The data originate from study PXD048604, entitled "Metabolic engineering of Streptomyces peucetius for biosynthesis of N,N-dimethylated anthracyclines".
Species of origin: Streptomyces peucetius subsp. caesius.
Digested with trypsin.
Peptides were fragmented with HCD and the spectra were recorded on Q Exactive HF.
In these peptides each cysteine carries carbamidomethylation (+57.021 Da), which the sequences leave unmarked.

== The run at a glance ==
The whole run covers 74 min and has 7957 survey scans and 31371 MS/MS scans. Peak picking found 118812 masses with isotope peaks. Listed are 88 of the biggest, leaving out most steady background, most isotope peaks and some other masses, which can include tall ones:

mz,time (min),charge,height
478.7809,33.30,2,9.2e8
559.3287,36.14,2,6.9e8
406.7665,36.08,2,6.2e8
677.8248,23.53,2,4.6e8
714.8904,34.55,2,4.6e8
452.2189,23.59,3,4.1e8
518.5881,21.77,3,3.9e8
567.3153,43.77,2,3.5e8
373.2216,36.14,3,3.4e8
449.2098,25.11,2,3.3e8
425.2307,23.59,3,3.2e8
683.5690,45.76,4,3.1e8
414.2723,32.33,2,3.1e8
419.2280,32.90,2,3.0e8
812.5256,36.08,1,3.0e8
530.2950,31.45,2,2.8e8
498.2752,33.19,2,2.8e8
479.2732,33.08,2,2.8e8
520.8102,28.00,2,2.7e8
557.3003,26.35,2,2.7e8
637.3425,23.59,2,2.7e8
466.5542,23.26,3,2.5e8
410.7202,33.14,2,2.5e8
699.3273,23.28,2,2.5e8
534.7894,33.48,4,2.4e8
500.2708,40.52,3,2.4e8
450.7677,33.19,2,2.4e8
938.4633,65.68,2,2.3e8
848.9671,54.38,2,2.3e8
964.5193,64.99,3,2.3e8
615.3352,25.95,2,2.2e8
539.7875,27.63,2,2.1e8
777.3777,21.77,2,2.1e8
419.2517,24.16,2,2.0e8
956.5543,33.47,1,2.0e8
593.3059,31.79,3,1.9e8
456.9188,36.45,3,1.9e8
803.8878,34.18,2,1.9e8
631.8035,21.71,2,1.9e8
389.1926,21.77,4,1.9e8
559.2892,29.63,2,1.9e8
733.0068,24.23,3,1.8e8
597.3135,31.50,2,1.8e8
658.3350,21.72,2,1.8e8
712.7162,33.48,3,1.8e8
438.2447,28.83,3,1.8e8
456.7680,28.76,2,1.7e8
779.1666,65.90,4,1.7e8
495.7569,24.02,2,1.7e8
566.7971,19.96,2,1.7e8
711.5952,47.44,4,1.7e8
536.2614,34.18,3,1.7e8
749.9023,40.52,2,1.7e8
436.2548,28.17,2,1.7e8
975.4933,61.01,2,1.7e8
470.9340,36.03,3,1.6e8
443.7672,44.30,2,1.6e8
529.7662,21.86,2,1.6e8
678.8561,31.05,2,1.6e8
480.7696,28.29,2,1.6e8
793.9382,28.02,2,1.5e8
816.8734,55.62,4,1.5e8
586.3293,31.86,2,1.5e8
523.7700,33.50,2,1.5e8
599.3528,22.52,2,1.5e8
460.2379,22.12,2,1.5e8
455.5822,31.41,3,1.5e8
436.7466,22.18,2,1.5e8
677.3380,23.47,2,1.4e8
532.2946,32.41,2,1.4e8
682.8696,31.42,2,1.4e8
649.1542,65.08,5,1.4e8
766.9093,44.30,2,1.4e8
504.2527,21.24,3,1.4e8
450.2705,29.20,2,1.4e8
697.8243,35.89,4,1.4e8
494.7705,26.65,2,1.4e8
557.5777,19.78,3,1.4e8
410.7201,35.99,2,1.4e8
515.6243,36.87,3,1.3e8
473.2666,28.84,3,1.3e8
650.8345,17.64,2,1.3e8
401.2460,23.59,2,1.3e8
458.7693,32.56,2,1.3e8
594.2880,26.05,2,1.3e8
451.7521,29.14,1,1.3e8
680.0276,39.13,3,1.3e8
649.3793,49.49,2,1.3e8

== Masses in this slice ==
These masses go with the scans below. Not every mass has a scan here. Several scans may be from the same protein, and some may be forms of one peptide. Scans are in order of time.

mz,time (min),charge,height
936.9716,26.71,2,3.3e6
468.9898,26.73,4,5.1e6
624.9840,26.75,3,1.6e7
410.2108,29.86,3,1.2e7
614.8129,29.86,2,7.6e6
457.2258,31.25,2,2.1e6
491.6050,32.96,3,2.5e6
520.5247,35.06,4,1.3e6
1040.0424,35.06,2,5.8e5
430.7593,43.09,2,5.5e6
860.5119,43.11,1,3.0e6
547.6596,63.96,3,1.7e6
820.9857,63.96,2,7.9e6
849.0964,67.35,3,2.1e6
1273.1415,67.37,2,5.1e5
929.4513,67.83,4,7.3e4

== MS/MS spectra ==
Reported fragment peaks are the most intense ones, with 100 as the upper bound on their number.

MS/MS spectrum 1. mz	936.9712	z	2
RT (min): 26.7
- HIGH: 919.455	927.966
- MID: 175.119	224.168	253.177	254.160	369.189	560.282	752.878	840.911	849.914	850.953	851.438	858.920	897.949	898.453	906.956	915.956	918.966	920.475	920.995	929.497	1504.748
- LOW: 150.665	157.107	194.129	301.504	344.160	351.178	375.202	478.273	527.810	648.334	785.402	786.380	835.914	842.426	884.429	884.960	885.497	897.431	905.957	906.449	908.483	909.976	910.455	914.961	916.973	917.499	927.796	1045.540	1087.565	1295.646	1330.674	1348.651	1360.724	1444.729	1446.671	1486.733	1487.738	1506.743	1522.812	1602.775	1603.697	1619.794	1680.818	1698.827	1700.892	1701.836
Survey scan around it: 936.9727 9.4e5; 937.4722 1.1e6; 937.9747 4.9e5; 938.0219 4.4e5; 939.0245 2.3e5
Fragment ions: y(1) at 175.119; y(3) at 375.202; y(5) at 560.282; y(7) at 786.380; y(12) at 1360.724; y(14) at 1504.748; y(14)^2+ at 752.878; y(15) at 1619.794; y(16)^2+ at 858.920; b(2) at 254.160; b(3) at 369.189; b(10) at 1087.565; b(15)^2+ at 785.402; b(16) at 1698.827; b(16)^2+ at 849.914; y(1)-H2O at 157.107; y(14)-H2O at 1486.733; y(14)-NH3 at 1487.738; y(15)-NH3 at 1602.775; b(3)-H2O at 351.178; b(12)-H2O at 1295.646; b(12)-H2O^2+ at 648.334; b(16)-H2O at 1680.818; b(16)-H2O^2+ at 840.911; parent-H2O^2+ at 927.966
Peptide call: RPDGSVATFRPEANAER (99%)

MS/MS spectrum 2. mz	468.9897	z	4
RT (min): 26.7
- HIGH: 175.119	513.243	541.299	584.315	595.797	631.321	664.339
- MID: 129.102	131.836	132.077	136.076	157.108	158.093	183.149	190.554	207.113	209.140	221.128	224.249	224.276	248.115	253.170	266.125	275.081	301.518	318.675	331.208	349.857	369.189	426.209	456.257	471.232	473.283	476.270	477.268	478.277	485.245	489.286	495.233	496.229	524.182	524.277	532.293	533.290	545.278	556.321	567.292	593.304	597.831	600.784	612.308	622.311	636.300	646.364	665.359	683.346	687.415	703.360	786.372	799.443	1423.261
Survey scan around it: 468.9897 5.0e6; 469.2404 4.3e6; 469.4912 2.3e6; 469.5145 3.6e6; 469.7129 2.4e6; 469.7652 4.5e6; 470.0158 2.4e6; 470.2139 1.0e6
Same neutral mass as scan 1, in a different charge state and at about the same time. Shared peaks include scan 1's b(3), y(1) and y(7).
Fragment ions: y(1) at 175.119; y(7) at 786.372; y(9)^2+ at 545.278; y(10)^2+ at 595.797; y(11)^2+ at 631.321; b(3) at 369.189; b(4) at 426.209; b(5) at 513.243; b(6) at 612.308; b(7) at 683.346; y(1)-H2O at 157.108; y(1)-NH3 at 158.093; y(4)-H2O at 471.232; y(11)-H2O^2+ at 622.311; b(5)-H2O at 495.233; b(5)-H2O^2+ at 248.115; a(5) at 485.245; a(6) at 584.315
Peptide call: RPDGSVATFRPEANAER (99%)

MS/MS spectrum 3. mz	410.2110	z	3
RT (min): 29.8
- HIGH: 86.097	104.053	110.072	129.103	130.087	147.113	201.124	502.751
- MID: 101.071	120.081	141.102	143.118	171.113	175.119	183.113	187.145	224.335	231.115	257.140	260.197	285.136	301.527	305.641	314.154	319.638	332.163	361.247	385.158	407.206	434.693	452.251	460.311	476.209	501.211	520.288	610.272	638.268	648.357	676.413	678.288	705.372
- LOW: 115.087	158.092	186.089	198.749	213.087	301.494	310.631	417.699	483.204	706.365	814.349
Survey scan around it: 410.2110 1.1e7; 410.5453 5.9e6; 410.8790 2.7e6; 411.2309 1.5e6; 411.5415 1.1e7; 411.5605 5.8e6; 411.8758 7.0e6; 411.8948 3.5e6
Fragment ions: y(1) at 147.113; y(2) at 260.197; y(3) at 361.247; y(4) at 460.311; b(2) at 285.136; b(4) at 501.211; b(5) at 638.268; b(5)^2+ at 319.638; b(6)^2+ at 385.158; b(7)^2+ at 434.693; y(1)-H2O at 129.103; y(1)-NH3 at 130.087; b(4)-H2O at 483.204; b(5)-H2O^2+ at 310.631; b(8)-H2O^2+ at 476.209; a(2) at 257.140; a(5) at 610.272; internal VT-H2O at 183.113; internal VT at 201.124; internal MV at 231.115; internal MVT-H2O at 314.154; internal MVT at 332.163; immonium L/I at 86.097; immonium M at 104.053; immonium H at 110.072; immonium F at 120.081
Peptide call: HFTDHMVTIK (99%)

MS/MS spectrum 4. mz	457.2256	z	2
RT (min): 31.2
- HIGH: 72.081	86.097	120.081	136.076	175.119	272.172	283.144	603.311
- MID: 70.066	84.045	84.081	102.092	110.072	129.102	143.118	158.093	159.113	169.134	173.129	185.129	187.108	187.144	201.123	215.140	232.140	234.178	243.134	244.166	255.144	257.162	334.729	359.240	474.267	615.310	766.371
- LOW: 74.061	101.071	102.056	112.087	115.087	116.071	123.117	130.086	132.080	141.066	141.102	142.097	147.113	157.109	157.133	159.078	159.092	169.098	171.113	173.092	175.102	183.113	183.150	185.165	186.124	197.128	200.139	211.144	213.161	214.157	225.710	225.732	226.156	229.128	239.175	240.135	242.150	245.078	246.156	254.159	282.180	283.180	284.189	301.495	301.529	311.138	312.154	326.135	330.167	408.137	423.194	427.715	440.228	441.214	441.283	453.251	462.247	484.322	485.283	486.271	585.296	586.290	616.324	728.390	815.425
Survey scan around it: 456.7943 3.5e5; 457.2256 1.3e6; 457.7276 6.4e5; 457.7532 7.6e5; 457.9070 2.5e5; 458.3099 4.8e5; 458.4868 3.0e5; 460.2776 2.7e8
Fragment ions: y(1) at 175.119; y(2) at 246.156; y(3) at 359.240; y(4) at 474.267; y(5) at 603.311; y(6) at 766.371; b(2) at 311.138; y(1)-H2O at 157.109; y(1)-NH3 at 158.093; y(2)-NH3 at 229.128; y(5)-H2O at 585.296; y(5)-NH3 at 586.290; a(2) at 283.144; internal IA-CO at 157.133; internal IA at 185.129; internal ED at 245.078; internal YED at 408.137; immonium E-H2O at 84.045; immonium L/I at 86.097; immonium E at 102.056; immonium R-NH3 at 112.087; immonium F at 120.081; immonium Y at 136.076
Peptide call: FYEDIAR (85%); else FYEDLAR (15%)
These differ only by I and L, which have the same mass.
Likely also present: VSIEVDPR/2 at m/z 457.75, with b(2) at 187.108; y(2) at 272.172; y(4) at 486.271; y(5) at 615.310; y(6) at 728.390; y(7) at 815.425

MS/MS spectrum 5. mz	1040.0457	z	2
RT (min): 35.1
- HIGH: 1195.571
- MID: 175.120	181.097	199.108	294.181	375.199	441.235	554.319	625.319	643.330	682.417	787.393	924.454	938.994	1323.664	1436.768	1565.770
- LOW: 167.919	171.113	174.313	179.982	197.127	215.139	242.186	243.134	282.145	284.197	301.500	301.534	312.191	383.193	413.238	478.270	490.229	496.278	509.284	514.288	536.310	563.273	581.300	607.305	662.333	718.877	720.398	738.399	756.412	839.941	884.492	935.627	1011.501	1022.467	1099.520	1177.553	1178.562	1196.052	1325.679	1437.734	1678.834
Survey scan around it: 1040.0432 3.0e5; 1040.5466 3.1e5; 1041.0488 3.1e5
Fragment ions: y(1) at 175.120; y(3) at 375.199; y(4) at 490.229; y(7) at 787.393; y(8) at 924.454; y(11) at 1195.571; y(12) at 1323.664; y(12)^2+ at 662.333; y(13) at 1436.768; y(13)^2+ at 718.877; y(15)^2+ at 839.941; y(17)^2+ at 938.994; b(5) at 514.288; b(6) at 643.330; b(7) at 756.412; y(11)-H2O at 1177.553; b(3)-H2O at 282.145; b(4)-H2O at 383.193; b(5)-H2O at 496.278; b(6)-H2O at 625.319; b(7)-H2O at 738.399; internal TP-CO at 171.113; internal TP-H2O at 181.097; internal TI-H2O at 197.127; internal TP at 199.108; internal TI at 215.139; internal LK at 242.186; internal IE at 243.134; internal PTI-H2O at 294.181; internal PTI at 312.191; internal TPTI at 413.238; internal PTIE at 441.235; internal PTIEL at 554.319; internal PTIELK at 682.417; y(11)-H2O isotope at 1178.562
Peptide call: TTPTIELKPSSHPLSDAER (99%)

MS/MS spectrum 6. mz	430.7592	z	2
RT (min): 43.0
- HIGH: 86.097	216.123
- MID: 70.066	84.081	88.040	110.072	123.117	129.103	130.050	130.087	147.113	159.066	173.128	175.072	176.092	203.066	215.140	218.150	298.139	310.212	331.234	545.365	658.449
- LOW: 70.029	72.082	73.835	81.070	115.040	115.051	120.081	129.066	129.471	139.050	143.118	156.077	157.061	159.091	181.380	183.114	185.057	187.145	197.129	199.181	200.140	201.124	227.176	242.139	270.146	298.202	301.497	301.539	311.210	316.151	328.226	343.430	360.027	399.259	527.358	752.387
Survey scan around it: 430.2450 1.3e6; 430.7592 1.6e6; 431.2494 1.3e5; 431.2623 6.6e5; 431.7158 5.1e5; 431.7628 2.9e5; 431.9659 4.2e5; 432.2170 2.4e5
Fragment ions: y(1) at 147.113; y(2) at 218.150; y(3) at 331.234; y(5) at 545.365; y(6) at 658.449; b(2) at 203.066; b(3) at 316.151; y(1)-H2O at 129.103; y(1)-NH3 at 130.087; y(2)-H2O at 200.140; y(2)-NH3 at 201.124; y(5)-H2O at 527.358; b(2)-H2O at 185.057; b(3)-H2O at 298.139; a(1) at 88.040; a(2) at 175.072; internal LT-CO at 187.145; internal LT-H2O at 197.129; internal LL-CO at 199.181; internal LT at 215.140; internal LL at 227.176; internal LLT-H2O at 310.212; internal LLT at 328.226; internal LTLA at 399.259; immonium K-NH3 at 84.081; immonium L/I at 86.097
Peptide call: DSLLTLAK (99%)

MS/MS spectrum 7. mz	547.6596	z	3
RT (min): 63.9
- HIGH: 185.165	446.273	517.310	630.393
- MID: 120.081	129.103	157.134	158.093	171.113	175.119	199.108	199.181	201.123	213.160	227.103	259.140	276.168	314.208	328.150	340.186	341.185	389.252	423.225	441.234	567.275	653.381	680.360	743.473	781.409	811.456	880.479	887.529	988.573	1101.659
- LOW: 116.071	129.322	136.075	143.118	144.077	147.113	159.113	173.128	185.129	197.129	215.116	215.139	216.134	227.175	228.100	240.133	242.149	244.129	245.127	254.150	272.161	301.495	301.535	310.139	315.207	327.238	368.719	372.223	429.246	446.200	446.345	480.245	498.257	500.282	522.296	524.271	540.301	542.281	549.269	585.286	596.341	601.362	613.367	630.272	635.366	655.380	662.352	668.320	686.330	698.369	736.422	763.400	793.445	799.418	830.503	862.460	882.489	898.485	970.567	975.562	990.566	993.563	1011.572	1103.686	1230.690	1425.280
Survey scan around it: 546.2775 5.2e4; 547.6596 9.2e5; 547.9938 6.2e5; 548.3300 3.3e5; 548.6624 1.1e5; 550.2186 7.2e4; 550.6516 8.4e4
Fragment ions: y(1) at 175.119; y(2) at 276.168; y(3) at 389.252; y(4) at 446.273; y(5) at 517.310; y(6) at 630.393; y(7) at 743.473; y(8) at 830.503; y(9) at 887.529; y(10) at 988.573; y(11) at 1101.659; y(12) at 1230.690; b(2) at 213.160; b(3) at 314.208; b(5) at 540.301; b(6) at 653.381; b(8) at 811.456; b(9) at 898.485; b(10) at 1011.572; y(1)-NH3 at 158.093; y(2)-NH3 at 259.140; y(3)-NH3 at 372.223; y(4)-NH3 at 429.246; y(5)-NH3 at 500.282; y(6)-NH3 at 613.367; y(10)-H2O at 970.567; y(13)-H2O^2+ at 655.380; b(5)-H2O at 522.296; b(6)-H2O at 635.366; b(7)-H2O at 736.422; b(8)-H2O at 793.445; b(9)-H2O at 880.479; b(10)-H2O at 993.563; a(2) at 185.165; internal GI-CO at 143.118; internal LA-CO at 157.134; internal GI at 171.113; internal VT-CO at 173.128; internal LA at 185.129; internal LT-H2O at 197.129; internal TP at 199.108; internal LL-CO at 199.181; internal VT at 201.123; internal LT at 215.139; internal PE at 227.103; internal LL at 227.175; internal LAG at 242.149; internal LTG-H2O at 254.150; internal LTG at 272.161; internal TPE-H2O at 310.139; internal TPE at 328.150; internal PEL at 340.186; internal TPEL at 441.234; internal PELTG at 498.257; internal PELTGS at 585.286
Peptide call: IVTPELTGSLLAGITR (99%)

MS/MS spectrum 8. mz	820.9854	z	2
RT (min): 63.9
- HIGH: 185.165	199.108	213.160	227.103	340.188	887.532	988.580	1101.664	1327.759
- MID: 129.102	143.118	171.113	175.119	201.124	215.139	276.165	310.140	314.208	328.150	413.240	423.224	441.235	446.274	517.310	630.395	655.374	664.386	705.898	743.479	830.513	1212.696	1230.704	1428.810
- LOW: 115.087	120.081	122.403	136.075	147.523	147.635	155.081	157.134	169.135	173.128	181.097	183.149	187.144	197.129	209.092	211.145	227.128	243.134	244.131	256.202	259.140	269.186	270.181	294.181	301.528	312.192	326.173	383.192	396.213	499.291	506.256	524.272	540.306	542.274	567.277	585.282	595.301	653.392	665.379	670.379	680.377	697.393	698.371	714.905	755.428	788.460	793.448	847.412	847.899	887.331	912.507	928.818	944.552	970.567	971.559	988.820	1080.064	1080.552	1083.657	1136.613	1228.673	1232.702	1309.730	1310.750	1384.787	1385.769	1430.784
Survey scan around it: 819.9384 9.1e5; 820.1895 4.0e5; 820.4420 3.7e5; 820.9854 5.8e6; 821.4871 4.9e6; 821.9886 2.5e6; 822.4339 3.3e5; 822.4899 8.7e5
The same neutral mass as scan 7, in a different charge state and at about the same time. The peaks in common include scan 7's y(5), y(6), y(7), y(8), y(9), y(10), y(11) and y(12).
Fragment ions: y(1) at 175.119; y(2) at 276.165; y(4) at 446.274; y(5) at 517.310; y(6) at 630.395; y(7) at 743.479; y(8) at 830.513; y(9) at 887.532; y(10) at 988.580; y(11) at 1101.664; y(12) at 1230.704; y(13) at 1327.759; y(13)^2+ at 664.386; y(14) at 1428.810; y(14)^2+ at 714.905; b(2) at 213.160; b(3) at 314.208; b(5) at 540.306; b(6) at 653.392; y(2)-NH3 at 259.140; y(10)-H2O at 970.567; y(10)-NH3 at 971.559; y(11)-H2O at 1083.657; y(12)-H2O at 1212.696; y(13)-H2O^2+ at 655.374; y(14)-H2O^2+ at 705.898; b(8)-H2O at 793.448; a(2) at 185.165; internal GI-CO at 143.118; internal GI at 171.113; internal VT-CO at 173.128; internal TP-H2O at 181.097; internal LT-CO at 187.144; internal LT-H2O at 197.129; internal TP at 199.108; internal VT at 201.124; internal PE-H2O at 209.092; internal LT at 215.139; internal PE at 227.103; internal EL at 243.134; internal TPE-H2O at 310.140; internal TPE at 328.150; internal PEL at 340.188; internal TPEL at 441.235
Peptide call: IVTPELTGSLLAGITR (99%)

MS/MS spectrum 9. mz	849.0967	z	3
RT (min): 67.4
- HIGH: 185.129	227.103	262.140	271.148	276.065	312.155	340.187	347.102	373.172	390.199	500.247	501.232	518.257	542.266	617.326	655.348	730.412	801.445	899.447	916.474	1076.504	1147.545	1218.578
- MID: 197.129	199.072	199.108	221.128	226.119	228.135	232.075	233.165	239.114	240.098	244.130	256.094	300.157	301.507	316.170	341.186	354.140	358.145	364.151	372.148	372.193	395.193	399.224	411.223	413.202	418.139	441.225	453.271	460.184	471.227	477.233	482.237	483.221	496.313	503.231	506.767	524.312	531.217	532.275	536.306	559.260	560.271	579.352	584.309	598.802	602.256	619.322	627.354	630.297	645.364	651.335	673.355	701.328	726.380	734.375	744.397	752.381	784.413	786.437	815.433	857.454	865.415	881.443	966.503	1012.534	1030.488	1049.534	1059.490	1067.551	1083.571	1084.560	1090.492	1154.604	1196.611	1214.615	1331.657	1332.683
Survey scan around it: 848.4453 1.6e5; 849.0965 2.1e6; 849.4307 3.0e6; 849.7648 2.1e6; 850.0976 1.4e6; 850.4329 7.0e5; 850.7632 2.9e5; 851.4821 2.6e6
Fragment ions: y(2) at 262.140; y(3) at 390.199; y(4) at 518.257; y(5) at 617.326; y(6) at 730.412; y(7) at 801.445; y(8) at 916.474; y(9) at 1076.504; y(10) at 1147.545; y(11) at 1218.578; y(12) at 1331.657; b(2) at 185.129; b(3) at 316.170; b(5) at 542.266; b(6) at 655.348; b(9) at 966.503; b(10) at 1067.551; b(11) at 1214.615; y(2)-H2O at 244.130; y(3)-NH3 at 373.172; y(4)-H2O at 500.247; y(4)-NH3 at 501.232; y(5)-H2O^2+ at 300.157; y(7)-NH3 at 784.413; y(8)-NH3 at 899.447; b(10)-H2O at 1049.534; b(11)-H2O at 1196.611; a(6) at 627.354; internal PV at 197.129; internal PE-CO at 199.108; internal PE at 227.103; internal VQ at 228.135; internal AC at 232.075; internal CD at 276.065; internal PVD at 312.155; internal PEL at 340.187; internal ACD at 347.102; internal MPE at 358.145; internal DTF at 364.151; internal DALV at 399.224; internal PVDT at 413.202; internal AACD at 418.139; internal CDAL at 460.184; internal MPEL at 471.227; internal DTFI at 477.233; internal PELPV at 536.306; internal PVDTF at 560.271; internal PELPVD at 651.335; internal PVDTFI at 673.355
Peptide call: LAMPELPVDTFIAACDALVQQDK (99%)

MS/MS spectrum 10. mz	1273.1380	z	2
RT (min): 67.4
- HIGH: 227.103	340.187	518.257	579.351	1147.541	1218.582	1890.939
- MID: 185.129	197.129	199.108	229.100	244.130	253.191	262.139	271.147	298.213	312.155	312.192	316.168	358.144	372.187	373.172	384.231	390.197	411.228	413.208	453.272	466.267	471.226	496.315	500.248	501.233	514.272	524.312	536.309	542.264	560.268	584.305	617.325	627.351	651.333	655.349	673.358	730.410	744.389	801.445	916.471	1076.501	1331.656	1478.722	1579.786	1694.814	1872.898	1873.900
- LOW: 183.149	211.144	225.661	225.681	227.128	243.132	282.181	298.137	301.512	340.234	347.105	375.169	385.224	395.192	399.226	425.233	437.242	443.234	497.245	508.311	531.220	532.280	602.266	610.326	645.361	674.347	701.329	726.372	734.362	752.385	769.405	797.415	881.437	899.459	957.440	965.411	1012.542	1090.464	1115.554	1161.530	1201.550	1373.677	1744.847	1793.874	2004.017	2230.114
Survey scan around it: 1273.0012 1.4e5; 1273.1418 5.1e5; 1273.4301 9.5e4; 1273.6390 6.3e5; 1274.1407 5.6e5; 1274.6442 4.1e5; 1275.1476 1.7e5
Same neutral mass as scan 9, in a different charge state and at about the same time. Shared peaks include scan 9's y(5), y(6), y(7), y(8), y(9), y(10), y(11) and y(12).
Fragment ions: y(2) at 262.139; y(3) at 390.197; y(4) at 518.257; y(5) at 617.325; y(6) at 730.410; y(7) at 801.445; y(8) at 916.471; y(9) at 1076.501; y(10) at 1147.541; y(11) at 1218.582; y(12) at 1331.656; y(13) at 1478.722; y(14) at 1579.786; y(15) at 1694.814; y(16) at 1793.874; y(17) at 1890.939; y(18) at 2004.017; y(20) at 2230.114; y(20)^2+ at 1115.554; b(2) at 185.129; b(3) at 316.168; b(5) at 542.264; b(6) at 655.349; b(16) at 1744.847; y(2)-H2O at 244.130; y(3)-H2O at 372.187; y(3)-NH3 at 373.172; y(4)-H2O at 500.248; y(4)-NH3 at 501.233; y(8)-NH3 at 899.459; y(11)-NH3 at 1201.550; y(17)-H2O at 1872.898; y(17)-NH3 at 1873.900; a(5) at 514.272; a(6) at 627.351; internal LP-CO at 183.149; internal PV at 197.129; internal PE-CO at 199.108; internal LP at 211.144; internal PE at 227.103; internal MP at 229.100; internal EL at 243.132; internal PVD at 312.155; internal PEL at 340.187; internal MPE at 358.144; internal DALV at 399.226; internal PELP at 437.242; internal MPEL at 471.226; internal PELPV at 536.309; internal PVDTF at 560.268; internal PELPVD at 651.333; internal PVDTFI at 673.358
Peptide call: LAMPELPVDTFIAACDALVQQDK (99%)

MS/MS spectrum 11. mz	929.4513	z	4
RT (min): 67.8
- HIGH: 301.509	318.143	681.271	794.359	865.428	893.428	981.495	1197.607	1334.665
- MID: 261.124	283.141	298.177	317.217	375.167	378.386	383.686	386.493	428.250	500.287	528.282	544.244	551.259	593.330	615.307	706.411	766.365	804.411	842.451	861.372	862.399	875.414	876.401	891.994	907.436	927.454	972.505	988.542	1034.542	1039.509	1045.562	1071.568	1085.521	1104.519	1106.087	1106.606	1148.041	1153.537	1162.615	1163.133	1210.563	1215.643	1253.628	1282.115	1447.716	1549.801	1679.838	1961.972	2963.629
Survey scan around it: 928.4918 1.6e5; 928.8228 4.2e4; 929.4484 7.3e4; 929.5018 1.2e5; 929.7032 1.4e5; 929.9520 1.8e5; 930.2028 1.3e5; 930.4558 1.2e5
Fragment ions: y(3) at 317.217; y(5) at 593.330; y(6) at 706.411; y(9) at 1034.542; y(10) at 1197.607; y(11) at 1334.665; y(14) at 1679.838; y(17) at 1961.972; y(17)^2+ at 981.495; y(19)^2+ at 1104.519; y(20)^2+ at 1148.041; b(6) at 681.271; b(7) at 794.359; b(8) at 893.428; b(10) at 1153.537; b(11) at 1210.563; y(4)-H2O at 428.250; b(8)-H2O at 875.414; b(8)-NH3 at 876.401; a(7) at 766.365; a(8) at 865.428; internal PY at 261.124; internal PAN at 283.141; internal PLS at 298.177; internal PYG at 318.143; internal PYGPL at 528.282; internal PLSMD at 544.244; internal PYGPLS at 615.307
Peptide call: GWHDGQLVPYGPLSMDPANMTLHYAQEIFEGLK (90%)

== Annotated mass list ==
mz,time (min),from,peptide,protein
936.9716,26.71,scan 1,RPDGSVATFRPEANAER,branched-chain-amino-acid transaminase (A0ABY6IF85)
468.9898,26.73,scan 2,RPDGSVATFRPEANAER,branched-chain-amino-acid transaminase (A0ABY6IF85)
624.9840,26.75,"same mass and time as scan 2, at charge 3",RPDGSVATFRPEANAER,branched-chain-amino-acid transaminase (A0ABY6IF85)
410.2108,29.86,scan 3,HFTDHMVTIK,branched-chain-amino-acid transaminase (A0ABY6IF85)
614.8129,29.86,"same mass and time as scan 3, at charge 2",HFTDHMVTIK,branched-chain-amino-acid transaminase (A0ABY6IF85)
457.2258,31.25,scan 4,FYEDIAR,Acetoacetate--CoA ligase (A0ABY6I2K2)
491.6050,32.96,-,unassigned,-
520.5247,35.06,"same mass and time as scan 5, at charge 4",TTPTIELKPSSHPLSDAER,branched-chain-amino-acid transaminase (A0ABY6IF85)
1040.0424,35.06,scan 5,TTPTIELKPSSHPLSDAER,branched-chain-amino-acid transaminase (A0ABY6IF85)
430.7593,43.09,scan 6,DSLLTLAK,branched-chain-amino-acid transaminase (A0ABY6IF85)
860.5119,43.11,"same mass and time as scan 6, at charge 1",DSLLTLAK,branched-chain-amino-acid transaminase (A0ABY6IF85)
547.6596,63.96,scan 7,IVTPELTGSLLAGITR,branched-chain-amino-acid transaminase (A0ABY6IF85)
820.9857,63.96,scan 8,IVTPELTGSLLAGITR,branched-chain-amino-acid transaminase (A0ABY6IF85)
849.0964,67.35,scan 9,LAMPELPVDTFIAACDALVQQDK,branched-chain-amino-acid transaminase (A0ABY6IF85)
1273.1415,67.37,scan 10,LAMPELPVDTFIAACDALVQQDK,branched-chain-amino-acid transaminase (A0ABY6IF85)
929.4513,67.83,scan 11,GWHDGQLVPYGPLSMDPANMTLHYAQEIFEGLK,branched-chain-amino-acid transaminase (A0ABY6IF85)

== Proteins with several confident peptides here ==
- Scans 1, 2, 3, 5, 6, 7, 8, 9, 10 and 11: 7 peptides of branched-chain-amino-acid transaminase (OGH68_26125, A0ABY6IF85). These scans cover residues 2-20, 32-41, 47-79, 83-99, 107-129 and 258-281 of its 368 residues.